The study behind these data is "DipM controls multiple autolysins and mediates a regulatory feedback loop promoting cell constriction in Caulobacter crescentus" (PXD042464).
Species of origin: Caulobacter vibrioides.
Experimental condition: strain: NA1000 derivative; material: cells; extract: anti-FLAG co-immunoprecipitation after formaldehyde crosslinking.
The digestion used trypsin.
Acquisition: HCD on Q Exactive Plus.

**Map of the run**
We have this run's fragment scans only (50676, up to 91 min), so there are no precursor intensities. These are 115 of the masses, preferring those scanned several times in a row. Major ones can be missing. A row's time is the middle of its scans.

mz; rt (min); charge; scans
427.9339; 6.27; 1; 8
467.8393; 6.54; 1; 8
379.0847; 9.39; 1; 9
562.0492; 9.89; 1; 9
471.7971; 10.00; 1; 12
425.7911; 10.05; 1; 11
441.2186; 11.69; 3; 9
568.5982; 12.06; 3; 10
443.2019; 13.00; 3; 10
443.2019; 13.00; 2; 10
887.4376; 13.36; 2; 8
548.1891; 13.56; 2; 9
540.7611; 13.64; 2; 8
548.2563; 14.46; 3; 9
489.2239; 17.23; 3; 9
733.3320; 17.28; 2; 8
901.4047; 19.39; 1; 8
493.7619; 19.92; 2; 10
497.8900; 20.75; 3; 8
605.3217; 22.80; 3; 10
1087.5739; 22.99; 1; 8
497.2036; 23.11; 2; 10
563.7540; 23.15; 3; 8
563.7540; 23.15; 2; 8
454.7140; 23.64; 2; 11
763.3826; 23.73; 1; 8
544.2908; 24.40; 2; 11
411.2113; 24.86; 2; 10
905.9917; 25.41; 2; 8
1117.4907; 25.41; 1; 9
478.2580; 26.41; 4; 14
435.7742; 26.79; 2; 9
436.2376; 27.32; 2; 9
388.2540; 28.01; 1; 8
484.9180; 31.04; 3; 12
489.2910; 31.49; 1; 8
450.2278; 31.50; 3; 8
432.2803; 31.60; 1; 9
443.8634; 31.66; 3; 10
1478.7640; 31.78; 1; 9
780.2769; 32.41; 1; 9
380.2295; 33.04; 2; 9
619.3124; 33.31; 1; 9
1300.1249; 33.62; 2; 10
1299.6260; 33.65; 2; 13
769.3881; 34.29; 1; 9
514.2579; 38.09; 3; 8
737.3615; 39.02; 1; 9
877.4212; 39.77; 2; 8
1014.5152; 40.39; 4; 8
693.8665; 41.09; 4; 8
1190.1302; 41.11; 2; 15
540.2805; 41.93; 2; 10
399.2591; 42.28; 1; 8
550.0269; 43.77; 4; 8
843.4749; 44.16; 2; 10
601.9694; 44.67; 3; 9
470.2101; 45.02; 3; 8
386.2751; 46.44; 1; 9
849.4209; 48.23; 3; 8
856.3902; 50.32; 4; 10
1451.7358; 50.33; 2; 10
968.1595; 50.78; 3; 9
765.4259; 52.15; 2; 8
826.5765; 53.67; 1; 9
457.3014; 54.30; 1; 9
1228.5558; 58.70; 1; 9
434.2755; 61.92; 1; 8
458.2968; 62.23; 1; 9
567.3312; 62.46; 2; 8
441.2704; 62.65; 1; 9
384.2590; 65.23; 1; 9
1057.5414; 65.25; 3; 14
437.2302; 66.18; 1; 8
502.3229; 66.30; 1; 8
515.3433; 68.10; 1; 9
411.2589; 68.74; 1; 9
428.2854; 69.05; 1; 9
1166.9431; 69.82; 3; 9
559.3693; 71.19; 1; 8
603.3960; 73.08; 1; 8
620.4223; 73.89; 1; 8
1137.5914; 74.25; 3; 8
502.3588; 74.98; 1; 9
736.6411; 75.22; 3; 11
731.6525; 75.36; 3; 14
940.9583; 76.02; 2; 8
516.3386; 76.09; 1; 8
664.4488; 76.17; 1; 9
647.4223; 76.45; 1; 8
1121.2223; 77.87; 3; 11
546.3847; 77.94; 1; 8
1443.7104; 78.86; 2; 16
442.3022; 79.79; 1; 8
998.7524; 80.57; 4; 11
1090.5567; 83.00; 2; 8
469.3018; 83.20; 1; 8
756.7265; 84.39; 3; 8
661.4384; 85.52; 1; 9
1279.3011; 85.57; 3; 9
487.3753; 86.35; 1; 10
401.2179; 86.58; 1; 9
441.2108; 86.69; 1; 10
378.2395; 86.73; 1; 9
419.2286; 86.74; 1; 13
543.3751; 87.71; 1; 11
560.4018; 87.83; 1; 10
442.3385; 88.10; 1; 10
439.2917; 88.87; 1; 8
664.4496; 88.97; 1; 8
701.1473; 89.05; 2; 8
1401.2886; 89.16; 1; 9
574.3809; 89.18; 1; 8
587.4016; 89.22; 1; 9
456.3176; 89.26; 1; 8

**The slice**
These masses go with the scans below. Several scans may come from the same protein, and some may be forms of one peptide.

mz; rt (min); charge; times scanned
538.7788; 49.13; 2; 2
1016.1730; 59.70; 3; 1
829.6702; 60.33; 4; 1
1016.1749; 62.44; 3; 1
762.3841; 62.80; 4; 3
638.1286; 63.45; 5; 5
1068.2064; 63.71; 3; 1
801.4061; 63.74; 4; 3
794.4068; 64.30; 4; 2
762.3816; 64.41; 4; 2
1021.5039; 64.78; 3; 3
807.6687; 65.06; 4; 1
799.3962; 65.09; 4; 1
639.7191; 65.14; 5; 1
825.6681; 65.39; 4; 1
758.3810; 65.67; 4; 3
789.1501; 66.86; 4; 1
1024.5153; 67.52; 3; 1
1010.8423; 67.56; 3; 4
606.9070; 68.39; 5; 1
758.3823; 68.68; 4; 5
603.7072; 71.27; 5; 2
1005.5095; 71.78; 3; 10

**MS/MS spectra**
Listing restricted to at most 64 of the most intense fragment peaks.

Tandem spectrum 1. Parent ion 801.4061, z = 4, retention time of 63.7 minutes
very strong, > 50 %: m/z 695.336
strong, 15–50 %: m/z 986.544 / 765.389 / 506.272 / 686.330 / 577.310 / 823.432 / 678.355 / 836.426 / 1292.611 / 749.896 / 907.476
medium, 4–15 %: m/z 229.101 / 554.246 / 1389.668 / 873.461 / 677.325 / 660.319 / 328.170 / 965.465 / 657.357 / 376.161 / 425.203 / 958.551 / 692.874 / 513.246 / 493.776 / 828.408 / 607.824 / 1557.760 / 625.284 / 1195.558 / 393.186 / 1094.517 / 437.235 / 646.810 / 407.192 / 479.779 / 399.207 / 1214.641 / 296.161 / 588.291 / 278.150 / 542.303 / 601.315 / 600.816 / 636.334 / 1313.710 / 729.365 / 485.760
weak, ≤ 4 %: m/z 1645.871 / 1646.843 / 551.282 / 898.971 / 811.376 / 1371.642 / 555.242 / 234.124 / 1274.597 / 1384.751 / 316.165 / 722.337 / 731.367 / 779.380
Candidate: RKGMDTLALPMVANFPAPPTEEASTAIW(diox)R
Match confidence: 0.90
Protein: Soluble lytic murein transglycosylase SdpA (sdpA, A0A0H3C7P1)
Labelled peaks: 393.19 (y2+ +W(diox)R) | 506.27 (y3+ +I) | 577.31 (y4+ +A) | 678.36 (y5+ +T) | 765.39 (y6+ +S) | 836.43 (y7+ +A) | 965.47 (y8+ +E) | 1094.52 (y9+ +E) | 1195.56 (y10+ +T) | 1292.61 (y11+ +P) | 646.81 (y11++) | 1389.67 (y12+ +P) | 695.34 (y12++) | 1557.76 (y14+ +PA) | 779.38 (y14++) | 588.29 (b5+) | 873.46 (b8+ +TLA) | 437.24 (b8++) | 986.54 (b9+ +L) | 493.78 (b9++) | 542.30 (b10++ +P) | 1214.64 (b11+ +M) | 607.82 (b11++) | 1313.71 (b12+ +V) | 657.36 (b12++) | 1384.75 (b13+ +A) | 692.87 (b13++) | 749.90 (b14++ +N) | 823.43 (b15++ +F) | 907.48 (b17++ +PA) | 376.16 (y2-NH3+) | 1274.60 (y11-H2O+) | 1371.64 (y12-H2O+) | 686.33 (y12-H2O++) | 722.34 (y13-NH3++) | 898.97 (b17-NH3++) | 958.55 (a9+) | 229.10 (internal PM) | 278.15 (internal PPT-H2O) | 296.16 (internal PPT) | 316.17 (internal FPA) | 328.17 (internal PMV) | 399.21 (internal PMVA) | 425.20 (internal PPTE) | 513.25 (internal PMVAN) | 554.25 (internal PPTEE) | 625.28 (internal PPTEEA) | 660.32 (internal PMVANF)

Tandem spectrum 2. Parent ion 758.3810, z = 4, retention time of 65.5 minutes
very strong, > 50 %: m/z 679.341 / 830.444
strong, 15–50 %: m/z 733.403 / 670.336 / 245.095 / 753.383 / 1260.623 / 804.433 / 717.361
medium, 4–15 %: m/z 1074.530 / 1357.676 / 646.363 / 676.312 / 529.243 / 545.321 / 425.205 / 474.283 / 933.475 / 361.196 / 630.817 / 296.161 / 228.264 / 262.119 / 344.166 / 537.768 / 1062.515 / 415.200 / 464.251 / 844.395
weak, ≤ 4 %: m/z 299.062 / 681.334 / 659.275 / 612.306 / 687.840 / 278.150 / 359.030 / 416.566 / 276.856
Candidate: KGMDTLALPM(ox)VANFPAPPTEEASTAIWR
Match confidence: 0.99
Protein: Soluble lytic murein transglycosylase SdpA (sdpA, A0A0H3C7P1)
Labelled peaks: 361.20 (y2+ +WR) | 474.28 (y3+ +I) | 545.32 (y4+ +A) | 646.36 (y5+ +T) | 733.40 (y6+ +S) | 804.43 (y7+ +A) | 933.48 (y8+ +E) | 1062.52 (y9+ +E) | 1260.62 (y11+ +PT) | 630.82 (y11++) | 1357.68 (y12+ +P) | 679.34 (y12++) | 717.36 (b7+) | 830.44 (b8+ +L) | 464.25 (b9++ +P) | 1074.53 (b10+ +M(ox)) | 537.77 (b10++) | 753.38 (b14++) | 344.17 (y2-NH3+) | 670.34 (y12-H2O++) | 245.10 (internal PM(ox)) | 262.12 (internal NF) | 278.15 (internal PPT-H2O) | 296.16 (internal PPT) | 415.20 (internal PM(ox)VA) | 425.21 (internal PPTE) | 529.24 (internal PM(ox)VAN) | 676.31 (internal PM(ox)VANF)

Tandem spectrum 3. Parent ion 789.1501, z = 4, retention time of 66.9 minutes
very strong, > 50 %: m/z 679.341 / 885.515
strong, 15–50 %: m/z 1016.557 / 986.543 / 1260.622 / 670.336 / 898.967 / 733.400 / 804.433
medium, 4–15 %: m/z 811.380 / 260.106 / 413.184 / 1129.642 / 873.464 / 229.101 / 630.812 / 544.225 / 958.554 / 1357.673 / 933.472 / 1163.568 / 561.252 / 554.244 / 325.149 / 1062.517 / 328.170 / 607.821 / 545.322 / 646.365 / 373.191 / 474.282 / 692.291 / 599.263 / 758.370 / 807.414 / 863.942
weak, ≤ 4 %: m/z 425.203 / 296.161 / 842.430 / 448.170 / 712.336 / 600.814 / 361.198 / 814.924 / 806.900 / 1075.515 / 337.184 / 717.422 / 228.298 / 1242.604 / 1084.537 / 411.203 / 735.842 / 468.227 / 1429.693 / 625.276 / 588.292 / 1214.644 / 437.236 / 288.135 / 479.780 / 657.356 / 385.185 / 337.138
Relative to scan 1, this peptide measures about 49.02 Da lighter. Recurring here: scan 1's b5+, b8+, b8++, b9+, b11+, b11++ and b12++.
Candidate: RKGMDTLALPMVAN(-nh3)FPAPPTEEASTAIWR
Match confidence: 0.70
Protein: Soluble lytic murein transglycosylase SdpA (sdpA, A0A0H3C7P1), if the peptide is right
Labelled peaks: 361.20 (y2+ +WR) | 474.28 (y3+ +I) | 545.32 (y4+ +A) | 646.37 (y5+ +T) | 733.40 (y6+ +S) | 804.43 (y7+ +A) | 933.47 (y8+ +E) | 1062.52 (y9+ +E) | 1163.57 (y10+ +T) | 1260.62 (y11+ +P) | 630.81 (y11++) | 1357.67 (y12+ +P) | 679.34 (y12++) | 1084.54 (y20++) | 588.29 (b5+) | 873.46 (b8+ +TLA) | 437.24 (b8++) | 986.54 (b9+ +L) | 1214.64 (b11+ +PM) | 607.82 (b11++) | 657.36 (b12++ +V) | 814.92 (b15++ +AN(-nh3)F) | 898.97 (b17++ +PA) | 1242.60 (y11-H2O+) | 670.34 (y12-H2O++) | 1075.52 (y20-H2O++) | 958.55 (a9+) | 229.10 (internal PM) | 296.16 (internal PPT) | 328.17 (internal PMV) | 413.18 (internal AN(-nh3)FP) | 425.20 (internal PPTE) | 554.24 (internal PPTEE)

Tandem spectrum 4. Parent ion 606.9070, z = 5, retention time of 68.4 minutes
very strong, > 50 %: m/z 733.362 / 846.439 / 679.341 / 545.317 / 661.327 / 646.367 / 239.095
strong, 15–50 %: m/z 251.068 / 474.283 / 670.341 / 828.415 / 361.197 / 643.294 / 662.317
Same neutral mass as scan 2, at another charge, but 3 min later. A modification may sit on another residue here, which would move the fragments between the two sites. Recurring here: that scan's y2+, y3+, y4+, y5+ and y12++.
Candidate: KGM(ox)DTLALPMVANFPAPPTEEASTAIWR
Match confidence: 0.90
Protein: Soluble lytic murein transglycosylase SdpA (sdpA, A0A0H3C7P1)
Labelled peaks: 361.20 (y2+ +WR) | 474.28 (y3+ +I) | 545.32 (y4+ +A) | 646.37 (y5+ +T) | 679.34 (y12++) | 662.32 (b6+) | 733.36 (b7+ +A) | 846.44 (b8+ +L) | 670.34 (y12-H2O++)

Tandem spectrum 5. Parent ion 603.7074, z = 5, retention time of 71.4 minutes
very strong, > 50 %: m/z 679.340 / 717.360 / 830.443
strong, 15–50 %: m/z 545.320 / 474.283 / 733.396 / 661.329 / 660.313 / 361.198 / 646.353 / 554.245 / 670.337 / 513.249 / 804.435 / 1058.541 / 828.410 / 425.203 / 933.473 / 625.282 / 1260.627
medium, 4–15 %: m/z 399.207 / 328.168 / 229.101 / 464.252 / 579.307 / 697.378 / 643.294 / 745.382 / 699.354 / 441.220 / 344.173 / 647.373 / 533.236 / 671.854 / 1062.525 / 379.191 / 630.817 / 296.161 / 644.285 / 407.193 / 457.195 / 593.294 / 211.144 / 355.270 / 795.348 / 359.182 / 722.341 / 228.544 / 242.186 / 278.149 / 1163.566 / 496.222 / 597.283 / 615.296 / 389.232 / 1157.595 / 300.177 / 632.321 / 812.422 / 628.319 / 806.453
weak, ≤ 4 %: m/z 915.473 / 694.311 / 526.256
Relative to scan 2, this peptide measures about 15.99 Da lighter. The peaks in common include scan 2's y4+, y6+, y7+, y8+, y9+, y11+, y11++ and y12++. Shifted by that mass, divided by the ion's charge: scan 2's b10+ to 1058.54, b14++ to 745.38.
Candidate: KGMDTLALPMVANFPAPPTEEASTAIWR
Match confidence: 0.99
Protein: Soluble lytic murein transglycosylase SdpA (sdpA, A0A0H3C7P1)
Labelled peaks: 361.20 (y2+ +WR) | 474.28 (y3+ +I) | 545.32 (y4+ +A) | 733.40 (y6+ +ST) | 804.44 (y7+ +A) | 933.47 (y8+ +E) | 1062.53 (y9+ +E) | 1163.57 (y10+ +T) | 1260.63 (y11+ +P) | 630.82 (y11++) | 679.34 (y12++ +P) | 533.24 (b5+) | 717.36 (b7+ +LA) | 359.18 (b7++) | 830.44 (b8+ +L) | 464.25 (b9++ +P) | 1058.54 (b10+ +M) | 1157.60 (b11+ +V) | 579.31 (b11++) | 671.85 (b13++ +AN) | 745.38 (b14++ +F) | 344.17 (y2-NH3+) | 915.47 (y8-H2O+) | 670.34 (y12-H2O++) | 828.41 (y15-NH3++) | 628.32 (b6-H2O+) | 699.35 (b7-H2O+) | 812.42 (b8-H2O+) | 211.14 (internal LP) | 229.10 (internal PM) | 278.15 (internal PPT-H2O) | 296.16 (internal PPT) | 328.17 (internal PMV) | 399.21 (internal PMVA) | 425.20 (internal PPTE) | 457.20 (internal PTEE) | 513.25 (internal PMVAN) | 554.25 (internal PPTEE) | 593.29 (internal PAPPTE) | 625.28 (internal PPTEEA) | 660.31 (internal PMVANF)

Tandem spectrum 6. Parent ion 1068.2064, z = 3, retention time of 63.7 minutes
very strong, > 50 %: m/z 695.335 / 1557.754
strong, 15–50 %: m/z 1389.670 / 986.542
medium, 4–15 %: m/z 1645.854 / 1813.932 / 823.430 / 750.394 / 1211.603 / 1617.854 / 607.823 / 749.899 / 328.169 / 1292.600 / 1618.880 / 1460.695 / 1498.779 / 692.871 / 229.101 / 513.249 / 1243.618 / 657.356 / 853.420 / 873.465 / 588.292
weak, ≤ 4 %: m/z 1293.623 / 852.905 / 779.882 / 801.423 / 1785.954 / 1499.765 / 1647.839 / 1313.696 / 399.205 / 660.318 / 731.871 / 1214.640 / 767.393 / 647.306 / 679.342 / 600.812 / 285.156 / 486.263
Candidate: RKGMDTLALPMVANFPAPPTEEASTAIW(diox)R
Match confidence: 0.35
Protein: Soluble lytic murein transglycosylase SdpA (sdpA, A0A0H3C7P1), if the peptide is right
Labelled peaks: 1292.60 (y11+) | 1389.67 (y12+ +P) | 695.34 (y12++) | 1460.70 (y13+ +A) | 1557.75 (y14+ +P) | 852.91 (y15++ +F) | 588.29 (b5+) | 873.47 (b8+ +TLA) | 986.54 (b9+ +L) | 1214.64 (b11+ +PM) | 607.82 (b11++) | 1313.70 (b12+ +V) | 657.36 (b12++) | 692.87 (b13++ +A) | 1498.78 (b14+ +N) | 749.90 (b14++) | 1645.85 (b15+ +F) | 823.43 (b15++) | 1813.93 (b17+ +PA) | 1617.85 (a15+) | 1785.95 (a17+) | 229.10 (internal PM) | 285.16 (internal VAN) | 328.17 (internal PMV) | 399.21 (internal PMVA) | 513.25 (internal PMVAN) | 660.32 (internal PMVANF)

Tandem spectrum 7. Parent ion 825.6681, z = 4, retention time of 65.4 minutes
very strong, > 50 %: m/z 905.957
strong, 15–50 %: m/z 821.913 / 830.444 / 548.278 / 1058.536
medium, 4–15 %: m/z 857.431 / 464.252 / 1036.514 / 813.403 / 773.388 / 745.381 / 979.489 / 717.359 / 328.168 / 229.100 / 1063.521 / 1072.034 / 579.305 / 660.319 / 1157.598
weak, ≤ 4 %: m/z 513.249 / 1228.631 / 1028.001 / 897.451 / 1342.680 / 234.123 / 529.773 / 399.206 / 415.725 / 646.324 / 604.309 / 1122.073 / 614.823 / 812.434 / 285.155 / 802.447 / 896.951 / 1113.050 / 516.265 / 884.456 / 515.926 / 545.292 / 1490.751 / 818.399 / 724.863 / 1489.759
Against scan 5, this peptide measures about 285.14 Da heavier. The peaks in common include that scan's b7+, b8+, b9++, b10+, b11+, b11++ and b14++. Shifted by that mass, divided by the ion's charge: that scan's y11++ to 773.39 (y13++ here), y12++ to 821.91 (y14++ here).
Candidate: KGMDTLALPMVANFPAPPTEEASTAIWRER
Match confidence: 0.90
Protein: Soluble lytic murein transglycosylase SdpA (sdpA, A0A0H3C7P1)
Labelled peaks: 545.29 (y9++) | 724.86 (y12++ +TEE) | 773.39 (y13++ +P) | 515.93 (y13+++) | 821.91 (y14++ +P) | 548.28 (y14+++) | 857.43 (y15++ +A) | 905.96 (y16++ +P) | 604.31 (y16+++) | 979.49 (y17++ +F) | 1036.51 (y18++ +N) | 1072.03 (y19++ +A) | 646.32 (b6+) | 717.36 (b7+ +A) | 830.44 (b8+ +L) | 415.73 (b8++) | 464.25 (b9++ +P) | 1058.54 (b10+ +M) | 529.77 (b10++) | 1157.60 (b11+ +V) | 579.31 (b11++) | 1228.63 (b12+ +A) | 614.82 (b12++) | 1342.68 (b13+ +N) | 1489.76 (b14+ +F) | 745.38 (b14++) | 896.95 (y16-H2O++) | 897.45 (y16-NH3++) | 1028.00 (y18-NH3++) | 1063.52 (y19-NH3++) | 1113.05 (y20-NH3++) | 812.43 (b8-H2O+) | 802.45 (a8+) | 229.10 (internal PM) | 285.16 (internal VAN) | 328.17 (internal PMV) | 399.21 (internal PMVA) | 513.25 (internal PMVAN) | 660.32 (internal PMVANF) | 516.27 (y13+++ isotope) | 1490.75 (b14+ isotope)

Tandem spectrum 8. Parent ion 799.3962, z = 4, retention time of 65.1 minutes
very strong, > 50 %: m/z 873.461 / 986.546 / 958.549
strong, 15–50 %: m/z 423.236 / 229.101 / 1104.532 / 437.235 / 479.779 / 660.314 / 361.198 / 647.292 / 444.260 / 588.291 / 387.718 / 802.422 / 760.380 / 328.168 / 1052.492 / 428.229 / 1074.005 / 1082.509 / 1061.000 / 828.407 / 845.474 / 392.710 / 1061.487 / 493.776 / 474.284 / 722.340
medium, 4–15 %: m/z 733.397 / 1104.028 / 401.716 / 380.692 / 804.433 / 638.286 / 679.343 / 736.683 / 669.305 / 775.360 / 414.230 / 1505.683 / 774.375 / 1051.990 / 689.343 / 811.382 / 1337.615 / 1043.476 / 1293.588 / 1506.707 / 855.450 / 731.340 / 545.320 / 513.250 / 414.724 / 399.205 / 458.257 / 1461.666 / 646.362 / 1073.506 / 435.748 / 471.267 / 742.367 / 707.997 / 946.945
Candidate: RKGMDTLALPMVANFPAPPTEEASTAIWR with an aluminium ion in place of three protons (+23.958 Da) (unlocalised)
Match confidence: 0.40
Protein: Soluble lytic murein transglycosylase SdpA (sdpA, A0A0H3C7P1), if the peptide is right
Labelled peaks: 361.20 (y2+ +WR) | 474.28 (y3+ +I) | 545.32 (y4+ +A) | 646.36 (y5+ +T) | 733.40 (y6+ +S) | 804.43 (y7+ +A) | 775.36 (y14++) | 588.29 (b5+) | 689.34 (b6+ +T) | 802.42 (b7+ +L) | 401.72 (b7++) | 873.46 (b8+ +A) | 437.24 (b8++) | 986.55 (b9+ +L) | 493.78 (b9++) | 392.71 (b7-H2O++) | 855.45 (b8-H2O+) | 428.23 (b8-H2O++) | 958.55 (a9+) | 328.17 (internal PMV) | 399.21 (internal PMVA) | 513.25 (internal PMVAN) | 660.31 (internal PMVANF)

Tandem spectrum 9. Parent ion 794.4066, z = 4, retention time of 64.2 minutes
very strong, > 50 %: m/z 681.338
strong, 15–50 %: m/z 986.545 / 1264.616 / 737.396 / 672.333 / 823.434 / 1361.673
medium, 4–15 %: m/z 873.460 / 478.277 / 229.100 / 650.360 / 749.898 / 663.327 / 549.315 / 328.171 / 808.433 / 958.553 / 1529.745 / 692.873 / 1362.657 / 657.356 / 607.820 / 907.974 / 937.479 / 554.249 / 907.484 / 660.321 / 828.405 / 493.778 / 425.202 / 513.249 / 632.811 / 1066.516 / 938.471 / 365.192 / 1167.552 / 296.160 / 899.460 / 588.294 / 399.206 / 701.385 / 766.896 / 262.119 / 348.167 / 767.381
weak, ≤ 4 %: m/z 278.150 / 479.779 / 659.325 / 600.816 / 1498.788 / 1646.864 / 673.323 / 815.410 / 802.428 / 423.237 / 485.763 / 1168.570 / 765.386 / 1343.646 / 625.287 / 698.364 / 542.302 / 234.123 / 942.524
Compared with scan 1, this peptide measures about 28.00 Da lighter. The peaks in common include scan 1's b9++, b10++, b11++, b12++, b13++, b14++, b15++ and b17++. Shifted by that mass: scan 1's y2+ to 365.19, y3+ to 478.28, y4+ to 549.32, y5+ to 650.36, y6+ to 737.40.
Candidate: RKGMDTLALPMVANFPAPPTEEASTAIW(kyn)R
Match confidence: 0.90
Protein: Soluble lytic murein transglycosylase SdpA (sdpA, A0A0H3C7P1)
Labelled peaks: 365.19 (y2+ +W(kyn)R) | 478.28 (y3+ +I) | 549.32 (y4+ +A) | 650.36 (y5+ +T) | 737.40 (y6+ +S) | 808.43 (y7+ +A) | 937.48 (y8+ +E) | 1066.52 (y9+ +E) | 1167.55 (y10+ +T) | 1264.62 (y11+ +P) | 632.81 (y11++) | 1361.67 (y12+ +P) | 681.34 (y12++) | 1529.75 (y14+ +PA) | 765.39 (y14++) | 588.29 (b5+) | 802.43 (b7+ +TL) | 873.46 (b8+ +A) | 986.55 (b9+ +L) | 493.78 (b9++) | 542.30 (b10++ +P) | 607.82 (b11++ +M) | 657.36 (b12++ +V) | 692.87 (b13++ +A) | 1498.79 (b14+ +N) | 749.90 (b14++) | 823.43 (b15++ +F) | 907.48 (b17++ +PA) | 348.17 (y2-NH3+) | 1343.65 (y12-H2O+) | 672.33 (y12-H2O++) | 958.55 (a9+) | 229.10 (internal PM) | 234.12 (internal NF-CO) | 262.12 (internal NF) | 278.15 (internal PPT-H2O) | 296.16 (internal PPT) | 328.17 (internal PMV) | 399.21 (internal PMVA) | 425.20 (internal PPTE) | 513.25 (internal PMVAN) | 554.25 (internal PPTEE) | 625.29 (internal PPTEEA) | 660.32 (internal PMVANF)

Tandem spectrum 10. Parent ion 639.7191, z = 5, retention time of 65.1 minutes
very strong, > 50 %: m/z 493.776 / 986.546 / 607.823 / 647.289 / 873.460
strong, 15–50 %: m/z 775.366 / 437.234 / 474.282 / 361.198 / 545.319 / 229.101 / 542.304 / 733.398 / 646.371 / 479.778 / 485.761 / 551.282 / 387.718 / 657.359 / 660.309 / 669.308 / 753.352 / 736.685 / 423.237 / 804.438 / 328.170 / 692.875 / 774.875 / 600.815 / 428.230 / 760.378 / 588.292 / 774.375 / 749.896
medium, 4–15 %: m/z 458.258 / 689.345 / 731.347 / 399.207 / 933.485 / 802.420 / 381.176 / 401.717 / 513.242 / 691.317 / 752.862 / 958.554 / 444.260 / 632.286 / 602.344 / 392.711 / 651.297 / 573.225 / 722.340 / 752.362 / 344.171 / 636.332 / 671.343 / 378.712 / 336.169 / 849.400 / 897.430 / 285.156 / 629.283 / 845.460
Relative to scan 1, the neutral mass is about 8.04 Da lighter. Shared peaks include that scan's b8++, b9+, b9++, b10++, b11++, b12++, b13++ and b14++. Shifted by that mass, divided by the ion's charge: scan 1's y12++ to 691.32, y14++ to 775.37.
Candidate: RKGMDTLALPMVANFPAPPTEEASTAIWR, carrying an aluminium ion in place of three protons (+23.958 Da) at an undetermined site
Match confidence: 0.90
Protein: Soluble lytic murein transglycosylase SdpA (sdpA, A0A0H3C7P1)
Labelled peaks: 361.20 (y2+ +WR) | 474.28 (y3+ +I) | 545.32 (y4+ +A) | 646.37 (y5+ +T) | 733.40 (y6+ +S) | 804.44 (y7+ +A) | 933.49 (y8+ +E) | 691.32 (y12++) | 775.37 (y14++ +PA) | 588.29 (b5+) | 689.35 (b6+ +T) | 802.42 (b7+ +L) | 401.72 (b7++) | 873.46 (b8+ +A) | 437.23 (b8++) | 986.55 (b9+ +L) | 493.78 (b9++) | 542.30 (b10++ +P) | 607.82 (b11++ +M) | 657.36 (b12++ +V) | 692.88 (b13++ +A) | 749.90 (b14++ +N) | 344.17 (y2-NH3+) | 336.17 (b6-H2O++) | 392.71 (b7-H2O++) | 428.23 (b8-H2O++) | 958.55 (a9+) | 229.10 (internal PM) | 285.16 (internal VAN) | 328.17 (internal PMV) | 399.21 (internal PMVA)

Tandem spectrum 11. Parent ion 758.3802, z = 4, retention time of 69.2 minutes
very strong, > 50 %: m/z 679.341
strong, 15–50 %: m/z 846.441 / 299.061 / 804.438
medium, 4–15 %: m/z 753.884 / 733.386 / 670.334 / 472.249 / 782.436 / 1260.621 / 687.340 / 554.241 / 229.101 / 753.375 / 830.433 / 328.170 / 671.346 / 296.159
Same precursor as scan 2, but 4 min later. A modification may sit on another residue here, which would move the fragments between the two sites. Shared peaks include scan 2's b14++, y6+, y7+, y11+ and y12++.
Candidate: KGM(ox)DTLALPMVANFPAPPTEEASTAIWR
Match confidence: 0.85
Protein: Soluble lytic murein transglycosylase SdpA (sdpA, A0A0H3C7P1)
Labelled peaks: 733.39 (y6+) | 804.44 (y7+ +A) | 1260.62 (y11+) | 679.34 (y12++ +P) | 846.44 (b8+) | 472.25 (b9++ +P) | 753.38 (b14++) | 670.33 (y12-H2O++) | 782.44 (b8-CH4SO+) | 753.88 (p-H2O++++) | 229.10 (internal PM) | 296.16 (internal PPT) | 328.17 (internal PMV)

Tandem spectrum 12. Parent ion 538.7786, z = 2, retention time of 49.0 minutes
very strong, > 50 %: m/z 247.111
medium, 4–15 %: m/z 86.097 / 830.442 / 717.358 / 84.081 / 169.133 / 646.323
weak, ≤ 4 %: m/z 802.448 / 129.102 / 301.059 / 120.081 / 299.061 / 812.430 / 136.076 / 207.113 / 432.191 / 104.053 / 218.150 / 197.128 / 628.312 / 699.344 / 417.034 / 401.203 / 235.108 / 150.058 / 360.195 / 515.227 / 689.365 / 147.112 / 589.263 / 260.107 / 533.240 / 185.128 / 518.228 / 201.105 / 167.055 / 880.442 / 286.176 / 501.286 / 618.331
Compared with scan 5, the neutral mass is about 1937.96 Da lighter. Recurring here: that scan's b5+, b7+ and b8+.
Candidate: KGMDTLALPM
Match confidence: 0.99
Protein: Soluble lytic murein transglycosylase SdpA (sdpA, A0A0H3C7P1)
Labelled peaks: 150.06 (y1+ +M) | 247.11 (y2+ +P) | 360.20 (y3+ +L) | 432.19 (b4+) | 533.24 (b5+ +T) | 646.32 (b6+ +L) | 717.36 (b7+ +A) | 830.44 (b8+ +L) | 515.23 (b5-H2O+) | 628.31 (b6-H2O+) | 699.34 (b7-H2O+) | 812.43 (b8-H2O+) | 618.33 (a6+) | 689.37 (a7+) | 802.45 (a8+) | 185.13 (internal LA) | 286.18 (internal TLA) | 401.20 (internal DTLA) | 84.08 (imm(K-NH3)) | 86.10 (imm(L/I)) | 104.05 (imm(M))

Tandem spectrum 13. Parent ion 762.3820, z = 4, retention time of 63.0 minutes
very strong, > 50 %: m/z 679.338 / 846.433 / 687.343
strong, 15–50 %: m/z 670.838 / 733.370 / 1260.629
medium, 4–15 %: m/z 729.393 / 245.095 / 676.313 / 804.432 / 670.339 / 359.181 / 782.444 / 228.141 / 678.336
Relative to scan 2, the neutral mass is about 16.00 Da heavier. Recurring here: that scan's y7+ and y12++. Moved by the same mass: that scan's b8+ to 846.43.
Candidate: KGM(ox)DTLALPM(ox)VANFPAPPTEEASTAIWR
Match confidence: 0.60
Protein: Soluble lytic murein transglycosylase SdpA (sdpA, A0A0H3C7P1), if the peptide is right
Labelled peaks: 804.43 (y7+) | 679.34 (y12++) | 846.43 (b8+) | 1260.63 (b12+) | 670.34 (y12-H2O++) | 670.84 (y12-NH3++) | 782.44 (b8-CH4SO+) | 245.10 (internal PM(ox)) | 676.31 (internal PM(ox)VANF)

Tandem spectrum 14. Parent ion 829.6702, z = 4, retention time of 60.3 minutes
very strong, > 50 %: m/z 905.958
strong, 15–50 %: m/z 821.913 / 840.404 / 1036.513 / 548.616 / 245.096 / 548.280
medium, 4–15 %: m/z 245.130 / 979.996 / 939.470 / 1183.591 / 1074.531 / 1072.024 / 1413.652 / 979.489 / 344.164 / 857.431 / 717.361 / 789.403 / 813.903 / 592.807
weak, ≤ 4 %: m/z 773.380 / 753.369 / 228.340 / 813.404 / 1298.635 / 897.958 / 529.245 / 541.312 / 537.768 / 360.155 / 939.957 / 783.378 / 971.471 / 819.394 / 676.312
Compared with scan 7, this peptide measures about 16.01 Da heavier. Recurring here: that scan's y13++, y14++, y14+++, y15++, y16++, y17++, y18++ and y19++. Shifted by that mass, divided by the ion's charge: scan 7's b10+ to 1074.53, b10++ to 537.77, b14++ to 753.37.
Candidate: KGMDTLALPM(ox)VANFPAPPTEEASTAIWRER
Match confidence: 0.90
Protein: Soluble lytic murein transglycosylase SdpA (sdpA, A0A0H3C7P1)
Labelled peaks: 773.38 (y13++) | 821.91 (y14++ +P) | 548.28 (y14+++) | 857.43 (y15++ +A) | 905.96 (y16++ +P) | 979.49 (y17++ +F) | 1036.51 (y18++ +N) | 1072.02 (y19++ +A) | 717.36 (b7+) | 1074.53 (b10+ +LPM(ox)) | 537.77 (b10++) | 753.37 (b14++) | 245.10 (internal PM(ox)) | 344.16 (internal PM(ox)V) | 529.25 (internal PM(ox)VAN) | 676.31 (internal PM(ox)VANF) | 548.62 (y14+++ isotope)
Likely interfering peptide: IMDDPFVGSLTFC(cam)R [z=2] - 245.13 (b2+) | 783.38 (y6+) | 840.40 (y7+) | 939.47 (y8+) | 1183.59 (y10+) | 1413.65 (y12+)

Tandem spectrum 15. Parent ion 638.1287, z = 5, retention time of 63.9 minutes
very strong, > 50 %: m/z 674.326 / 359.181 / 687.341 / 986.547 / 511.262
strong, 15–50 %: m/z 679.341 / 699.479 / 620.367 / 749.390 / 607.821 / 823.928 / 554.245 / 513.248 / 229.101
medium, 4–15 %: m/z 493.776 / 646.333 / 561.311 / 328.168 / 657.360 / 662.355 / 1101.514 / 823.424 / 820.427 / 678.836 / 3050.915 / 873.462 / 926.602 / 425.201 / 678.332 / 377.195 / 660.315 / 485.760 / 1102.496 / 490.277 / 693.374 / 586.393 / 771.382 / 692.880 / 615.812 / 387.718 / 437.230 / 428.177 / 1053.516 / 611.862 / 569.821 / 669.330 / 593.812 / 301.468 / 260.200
Candidate: RKGMDTLALPMVANFPAPPTEEASTAIW(ox)R
Match confidence: 0.40
Protein: Soluble lytic murein transglycosylase SdpA (sdpA, A0A0H3C7P1), if the peptide is right
Labelled peaks: 377.20 (y2+ +W(ox)R) | 490.28 (y3+ +I) | 561.31 (y4+ +A) | 662.36 (y5+ +T) | 749.39 (y6+ +S) | 820.43 (y7+ +A) | 687.34 (y12++) | 771.38 (y14++ +PA) | 873.46 (b8+) | 437.23 (b8++) | 986.55 (b9+ +L) | 493.78 (b9++) | 607.82 (b11++ +PM) | 657.36 (b12++ +V) | 692.88 (b13++ +A) | 823.42 (b15++ +NF) | 359.18 (y2-H2O+) | 678.33 (y12-H2O++) | 678.84 (y12-NH3++) | 328.17 (internal PMV) | 425.20 (internal PPTE) | 513.25 (internal PMVAN) | 554.25 (internal PPTEE) | 660.32 (internal PMVANF)

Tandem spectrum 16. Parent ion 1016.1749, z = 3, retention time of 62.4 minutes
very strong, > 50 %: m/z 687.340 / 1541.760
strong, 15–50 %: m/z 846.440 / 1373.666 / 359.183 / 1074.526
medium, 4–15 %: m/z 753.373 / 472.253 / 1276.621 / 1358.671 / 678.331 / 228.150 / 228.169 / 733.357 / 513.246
Candidate: KGM(ox)DTLALPMVANFPAPPTEEASTAIW(ox)R
Match confidence: 0.30
Could also be: KGM(ox)DTLALPMVANFPAPP(ox)TEEASTAIWR, 0.05
Protein: Soluble lytic murein transglycosylase SdpA (sdpA, A0A0H3C7P1), if the peptide is right
Labelled peaks for the leading candidate: 1276.62 (y11+) | 1373.67 (y12+ +P) | 687.34 (y12++) | 1541.76 (y14+ +PA) | 733.36 (b7+) | 846.44 (b8+ +L) | 472.25 (b9++ +P) | 1074.53 (b10+ +M) | 1358.67 (b13+ +VAN) | 753.37 (b14++ +F) | 359.18 (y2-H2O+) | 678.33 (y12-H2O++) | 513.25 (internal PMVAN)

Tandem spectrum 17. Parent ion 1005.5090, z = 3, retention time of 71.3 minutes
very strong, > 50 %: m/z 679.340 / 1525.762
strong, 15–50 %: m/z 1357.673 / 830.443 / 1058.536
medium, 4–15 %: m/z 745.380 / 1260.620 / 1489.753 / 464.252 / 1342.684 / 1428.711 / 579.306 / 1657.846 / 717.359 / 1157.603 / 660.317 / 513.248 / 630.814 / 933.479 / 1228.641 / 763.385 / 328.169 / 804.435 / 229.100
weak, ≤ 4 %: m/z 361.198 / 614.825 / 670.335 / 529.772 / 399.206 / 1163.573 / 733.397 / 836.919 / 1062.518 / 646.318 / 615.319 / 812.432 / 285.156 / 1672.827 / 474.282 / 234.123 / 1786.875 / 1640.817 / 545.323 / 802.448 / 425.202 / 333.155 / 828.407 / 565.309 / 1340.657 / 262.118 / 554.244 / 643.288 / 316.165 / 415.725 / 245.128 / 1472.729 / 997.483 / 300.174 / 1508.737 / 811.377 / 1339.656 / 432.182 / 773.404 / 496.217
The same neutral mass as scan 5, in a different charge state and at about the same time. Shared peaks include scan 5's y6+, y7+, y8+, y9+, y10+, y11+, y11++ and y12++.
Candidate: KGMDTLALPMVANFPAPPTEEASTAIWR
Match confidence: 0.99
Protein: Soluble lytic murein transglycosylase SdpA (sdpA, A0A0H3C7P1)
Labelled peaks: 361.20 (y2+ +WR) | 474.28 (y3+ +I) | 545.32 (y4+ +A) | 733.40 (y6+ +ST) | 804.44 (y7+ +A) | 933.48 (y8+ +E) | 1062.52 (y9+ +E) | 1163.57 (y10+ +T) | 1260.62 (y11+ +P) | 630.81 (y11++) | 1357.67 (y12+ +P) | 679.34 (y12++) | 1428.71 (y13+ +A) | 1525.76 (y14+ +P) | 763.39 (y14++) | 1672.83 (y15+ +F) | 836.92 (y15++) | 1786.88 (y16+ +N) | 646.32 (b6+) | 717.36 (b7+ +A) | 830.44 (b8+ +L) | 415.73 (b8++) | 464.25 (b9++ +P) | 1058.54 (b10+ +M) | 529.77 (b10++) | 1157.60 (b11+ +V) | 579.31 (b11++) | 1228.64 (b12+ +A) | 614.83 (b12++) | 1342.68 (b13+ +N) | 1489.75 (b14+ +F) | 745.38 (b14++) | 1657.85 (b16+ +PA) | 1339.66 (y12-H2O+) | 1340.66 (y12-NH3+) | 670.34 (y12-H2O++) | 1508.74 (y14-NH3+) | 828.41 (y15-NH3++) | 812.43 (b8-H2O+) | 1472.73 (b14-NH3+) | 1640.82 (b16-NH3+) | 802.45 (a8+) | 229.10 (internal PM) | 234.12 (internal NF-CO) | 245.13 (internal FP) | 262.12 (internal NF) | 285.16 (internal VAN) | 316.17 (internal FPA) | 328.17 (internal PMV) | 333.16 (internal ANF) | 399.21 (internal PMVA) | 425.20 (internal PPTE) | 513.25 (internal PMVAN) | 554.24 (internal PPTEE) | 660.32 (internal PMVANF)

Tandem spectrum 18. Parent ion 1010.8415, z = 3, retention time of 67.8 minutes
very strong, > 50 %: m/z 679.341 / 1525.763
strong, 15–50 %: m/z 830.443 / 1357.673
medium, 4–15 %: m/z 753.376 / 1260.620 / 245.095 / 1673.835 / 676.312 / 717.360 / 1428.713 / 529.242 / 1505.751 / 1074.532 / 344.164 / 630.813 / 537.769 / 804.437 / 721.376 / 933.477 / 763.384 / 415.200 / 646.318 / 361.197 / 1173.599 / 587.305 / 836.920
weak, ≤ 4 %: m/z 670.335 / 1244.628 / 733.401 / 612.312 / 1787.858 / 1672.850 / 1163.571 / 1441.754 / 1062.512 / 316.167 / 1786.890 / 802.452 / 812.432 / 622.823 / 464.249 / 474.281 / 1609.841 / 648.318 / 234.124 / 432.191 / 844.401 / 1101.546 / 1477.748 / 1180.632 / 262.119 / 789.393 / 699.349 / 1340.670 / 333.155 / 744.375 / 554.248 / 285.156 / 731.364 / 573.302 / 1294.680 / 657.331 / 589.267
The same neutral mass as scan 4, in a different charge state. A modification may sit on another residue here, which would move the fragments between the two sites. The peaks in common include that scan's y2+, y3+ and y12++.
Candidate: KGMDTLALPM(ox)VANFPAPPTEEASTAIWR
Match confidence: 0.99
Protein: Soluble lytic murein transglycosylase SdpA (sdpA, A0A0H3C7P1)
Labelled peaks: 361.20 (y2+ +WR) | 474.28 (y3+ +I) | 733.40 (y6+ +STA) | 804.44 (y7+ +A) | 933.48 (y8+ +E) | 1062.51 (y9+ +E) | 1163.57 (y10+ +T) | 1260.62 (y11+ +P) | 630.81 (y11++) | 1357.67 (y12+ +P) | 679.34 (y12++) | 1428.71 (y13+ +A) | 1525.76 (y14+ +P) | 763.38 (y14++) | 1672.85 (y15+ +F) | 836.92 (y15++) | 1786.89 (y16+ +N) | 432.19 (b4+) | 646.32 (b6+ +TL) | 717.36 (b7+ +A) | 830.44 (b8+ +L) | 464.25 (b9++ +P) | 1074.53 (b10+ +M(ox)) | 537.77 (b10++) | 1173.60 (b11+ +V) | 587.31 (b11++) | 1244.63 (b12+ +A) | 622.82 (b12++) | 1505.75 (b14+ +NF) | 753.38 (b14++) | 1673.84 (b16+ +PA) | 670.34 (y12-H2O++) | 699.35 (b7-H2O+) | 812.43 (b8-H2O+) | 1180.63 (b12-CH4SO+) | 1294.68 (b13-CH4SO+) | 1340.67 (b13-H2O+) | 1441.75 (b14-CH4SO+) | 744.38 (b14-H2O++) | 1609.84 (b16-CH4SO+) | 802.45 (a8+) | 1477.75 (a14+) | 234.12 (internal NF-CO) | 245.10 (internal PM(ox)) | 262.12 (internal NF) | 285.16 (internal VAN) | 316.17 (internal FPA) | 333.16 (internal ANF) | 344.16 (internal PM(ox)V) | 415.20 (internal PM(ox)VA) | 529.24 (internal PM(ox)VAN) | 554.25 (internal PPTEE) | 676.31 (internal PM(ox)VANF)

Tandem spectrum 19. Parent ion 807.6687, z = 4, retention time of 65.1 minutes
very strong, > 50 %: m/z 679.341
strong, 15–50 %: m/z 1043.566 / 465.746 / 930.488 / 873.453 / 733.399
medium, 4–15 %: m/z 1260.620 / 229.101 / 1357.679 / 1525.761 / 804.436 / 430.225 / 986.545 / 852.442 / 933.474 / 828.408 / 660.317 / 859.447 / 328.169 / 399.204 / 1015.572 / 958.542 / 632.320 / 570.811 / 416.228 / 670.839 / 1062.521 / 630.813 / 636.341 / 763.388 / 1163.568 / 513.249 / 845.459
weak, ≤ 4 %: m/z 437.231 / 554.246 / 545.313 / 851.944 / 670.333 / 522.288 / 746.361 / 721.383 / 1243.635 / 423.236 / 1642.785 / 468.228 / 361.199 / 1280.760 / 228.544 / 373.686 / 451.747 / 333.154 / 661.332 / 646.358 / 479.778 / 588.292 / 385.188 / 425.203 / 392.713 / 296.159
Candidate: (cam)-RKGMDTLALPMVANFPAPPTEEASTAIWR
Match confidence: 0.15
Could also be: RKGM(cam)DTLALPMVANFPAPPTEEASTAIWR, 0.10; RKGMD(cam)TLALPMVANFPAPPTEEASTAIWR, 0.05
Protein: Soluble lytic murein transglycosylase SdpA (sdpA, A0A0H3C7P1), if the peptide is right
Labelled peaks for the leading candidate: 361.20 (y2+ +WR) | 545.31 (y4+ +AI) | 646.36 (y5+ +T) | 733.40 (y6+ +S) | 804.44 (y7+ +A) | 933.47 (y8+ +E) | 1062.52 (y9+ +E) | 1163.57 (y10+ +T) | 1260.62 (y11+ +P) | 630.81 (y11++) | 1357.68 (y12+ +P) | 679.34 (y12++) | 1525.76 (y14+ +PA) | 763.39 (y14++) | 746.36 (b6+) | 373.69 (b6++) | 859.45 (b7+ +L) | 430.23 (b7++) | 930.49 (b8+ +A) | 465.75 (b8++) | 1043.57 (b9+ +L) | 522.29 (b9++) | 570.81 (b10++ +P) | 636.34 (b11++ +M) | 721.38 (b13++ +VA) | 851.94 (b15++ +NF) | 670.33 (y12-H2O++) | 670.84 (y12-NH3++) | 828.41 (y15-NH3++) | 1015.57 (a9+) | 229.10 (internal PM) | 296.16 (internal PPT) | 328.17 (internal PMV) | 333.15 (internal ANF) | 399.20 (internal PMVA) | 425.20 (internal PPTE) | 513.25 (internal PMVAN) | 554.25 (internal PPTEE) | 660.32 (internal PMVANF)

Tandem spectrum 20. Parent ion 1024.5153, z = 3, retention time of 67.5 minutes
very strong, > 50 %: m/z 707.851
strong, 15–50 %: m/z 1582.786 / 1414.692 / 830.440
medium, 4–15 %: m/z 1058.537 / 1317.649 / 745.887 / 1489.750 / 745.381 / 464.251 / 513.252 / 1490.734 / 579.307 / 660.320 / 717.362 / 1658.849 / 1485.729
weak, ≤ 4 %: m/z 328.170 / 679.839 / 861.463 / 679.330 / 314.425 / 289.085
Candidate: none found

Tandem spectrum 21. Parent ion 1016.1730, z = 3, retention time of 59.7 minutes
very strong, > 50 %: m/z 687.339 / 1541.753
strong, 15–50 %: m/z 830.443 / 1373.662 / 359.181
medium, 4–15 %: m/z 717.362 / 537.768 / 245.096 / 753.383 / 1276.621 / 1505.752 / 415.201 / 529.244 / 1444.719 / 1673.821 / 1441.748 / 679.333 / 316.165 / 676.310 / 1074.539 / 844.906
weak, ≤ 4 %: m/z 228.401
Candidate: KGMDTLALPM(ox)VANFPAPPTEEASTAIW(ox)R
Match confidence: 0.25
Could also be: KGMDTLALPM(ox)VANFPAPP(ox)TEEASTAIWR, 0.05
Protein: Soluble lytic murein transglycosylase SdpA (sdpA, A0A0H3C7P1), if the peptide is right
Labelled peaks for the leading candidate: 1276.62 (y11+) | 1373.66 (y12+ +P) | 687.34 (y12++) | 1444.72 (y13+ +A) | 1541.75 (y14+ +P) | 844.91 (y15++ +F) | 717.36 (b7+) | 359.18 (b7++) | 830.44 (b8+ +L) | 1074.54 (b10+ +PM(ox)) | 537.77 (b10++) | 1505.75 (b14+) | 753.38 (b14++) | 1673.82 (b16+ +PA) | 1441.75 (b14-CH4SO+) | 245.10 (internal PM(ox)) | 316.17 (internal IW(ox)) | 415.20 (internal PM(ox)VA) | 529.24 (internal PM(ox)VAN) | 676.31 (internal PM(ox)VANF)

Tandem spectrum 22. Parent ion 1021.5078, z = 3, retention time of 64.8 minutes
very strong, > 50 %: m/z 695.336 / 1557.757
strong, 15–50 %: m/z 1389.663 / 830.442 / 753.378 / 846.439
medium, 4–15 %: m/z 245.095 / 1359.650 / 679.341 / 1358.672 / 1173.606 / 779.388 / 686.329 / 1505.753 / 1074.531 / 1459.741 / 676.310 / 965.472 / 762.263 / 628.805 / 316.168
Candidate: KGM(ox)DTLALPMVANFPAPPTEEASTAIW(diox)R
Match confidence: 0.25
Could also be: KGMDTLALPM(ox)VANFPAPPTEEASTAIW(diox)R, 0.15
Protein: Soluble lytic murein transglycosylase SdpA (sdpA, A0A0H3C7P1), if the peptide is right
Labelled peaks for the leading candidate: 965.47 (y8+) | 1389.66 (y12+) | 695.34 (y12++) | 1557.76 (y14+ +PA) | 779.39 (y14++) | 846.44 (b8+) | 1074.53 (b10+ +PM) | 1173.61 (b11+ +V) | 1358.67 (b13+ +AN) | 1505.75 (b14+ +F) | 753.38 (b14++) | 686.33 (y12-H2O++) | 316.17 (internal FPA)

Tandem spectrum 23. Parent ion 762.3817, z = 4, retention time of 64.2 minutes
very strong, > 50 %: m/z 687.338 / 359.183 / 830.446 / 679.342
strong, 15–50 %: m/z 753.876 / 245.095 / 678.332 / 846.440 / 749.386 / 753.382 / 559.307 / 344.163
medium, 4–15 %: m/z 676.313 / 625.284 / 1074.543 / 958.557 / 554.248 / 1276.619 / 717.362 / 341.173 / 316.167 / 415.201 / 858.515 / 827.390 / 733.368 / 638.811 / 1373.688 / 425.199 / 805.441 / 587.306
Candidate: KGMDTLALPM(ox)VANFPAPPTEEASTAIW(ox)R
Match confidence: 0.25
Protein: Soluble lytic murein transglycosylase SdpA (sdpA, A0A0H3C7P1), if the peptide is right
Labelled peaks: 749.39 (y6+) | 1276.62 (y11+) | 638.81 (y11++) | 1373.69 (y12+ +P) | 687.34 (y12++) | 717.36 (b7+) | 359.18 (b7++) | 830.45 (b8+ +L) | 1074.54 (b10+ +PM(ox)) | 587.31 (b11++ +V) | 753.38 (b14++ +ANF) | 678.33 (y12-H2O++) | 245.10 (internal PM(ox)) | 316.17 (internal IW(ox)) | 344.16 (internal PM(ox)V) | 415.20 (internal PM(ox)VA) | 554.25 (internal PPTEE) | 625.28 (internal PPTEEA) | 676.31 (internal PM(ox)VANF)

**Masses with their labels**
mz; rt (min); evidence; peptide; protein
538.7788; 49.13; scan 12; KGMDTLALPM; sdpA
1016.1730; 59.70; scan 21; KGMDTLALPM(ox)VANFPAPPTEEASTAIW(ox)R (only a guess); sdpA, if the peptide is right
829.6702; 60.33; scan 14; KGMDTLALPM(ox)VANFPAPPTEEASTAIWRER; sdpA
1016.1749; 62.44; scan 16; KGM(ox)DTLALPMVANFPAPPTEEASTAIW(ox)R (only a guess); sdpA, if the peptide is right
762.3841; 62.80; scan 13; KGM(ox)DTLALPM(ox)VANFPAPPTEEASTAIWR (uncertain); sdpA, if the peptide is right
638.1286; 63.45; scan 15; RKGMDTLALPMVANFPAPPTEEASTAIW(ox)R (only a guess); sdpA, if the peptide is right
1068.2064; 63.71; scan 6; RKGMDTLALPMVANFPAPPTEEASTAIW(diox)R (only a guess); sdpA, if the peptide is right
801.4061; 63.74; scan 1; RKGMDTLALPMVANFPAPPTEEASTAIW(diox)R; sdpA
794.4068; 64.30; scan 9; RKGMDTLALPMVANFPAPPTEEASTAIW(kyn)R; sdpA
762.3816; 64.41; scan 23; KGMDTLALPM(ox)VANFPAPPTEEASTAIW(ox)R (only a guess); sdpA, if the peptide is right
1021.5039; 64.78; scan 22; KGM(ox)DTLALPMVANFPAPPTEEASTAIW(diox)R (only a guess); sdpA, if the peptide is right
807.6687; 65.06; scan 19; (cam)-RKGMDTLALPMVANFPAPPTEEASTAIWR (only a guess); sdpA, if the peptide is right
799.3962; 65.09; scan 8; RKGMDTLALPMVANFPAPPTEEASTAIWR + an aluminium ion in place of three protons (+23.958 Da) (site open) (only a guess); sdpA, if the peptide is right
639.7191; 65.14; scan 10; RKGMDTLALPMVANFPAPPTEEASTAIWR with an aluminium ion in place of three protons (+23.958 Da) (unlocalised); sdpA
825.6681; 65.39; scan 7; KGMDTLALPMVANFPAPPTEEASTAIWRER; sdpA
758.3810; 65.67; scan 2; KGMDTLALPM(ox)VANFPAPPTEEASTAIWR; sdpA
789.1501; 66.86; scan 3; RKGMDTLALPMVAN(-nh3)FPAPPTEEASTAIWR (uncertain); sdpA, if the peptide is right
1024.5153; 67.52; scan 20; unknown; -
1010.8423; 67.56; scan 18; KGMDTLALPM(ox)VANFPAPPTEEASTAIWR; sdpA
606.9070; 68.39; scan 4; KGM(ox)DTLALPMVANFPAPPTEEASTAIWR; sdpA
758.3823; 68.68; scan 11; KGM(ox)DTLALPMVANFPAPPTEEASTAIWR; sdpA
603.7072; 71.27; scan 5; KGMDTLALPMVANFPAPPTEEASTAIWR; sdpA
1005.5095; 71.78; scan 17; KGMDTLALPMVANFPAPPTEEASTAIWR; sdpA

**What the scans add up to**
- Scans 1, 2, 4, 5, 7, 9, 10, 11, 12, 14, 17 and 18: 4 peptides of Soluble lytic murein transglycosylase SdpA (sdpA, A0A0H3C7P1). These scans cover residues 277-307 of its 699 residues. Scans 3, 6, 8, 13, 15, 16, 19, 21, 22 and 23 may belong here too.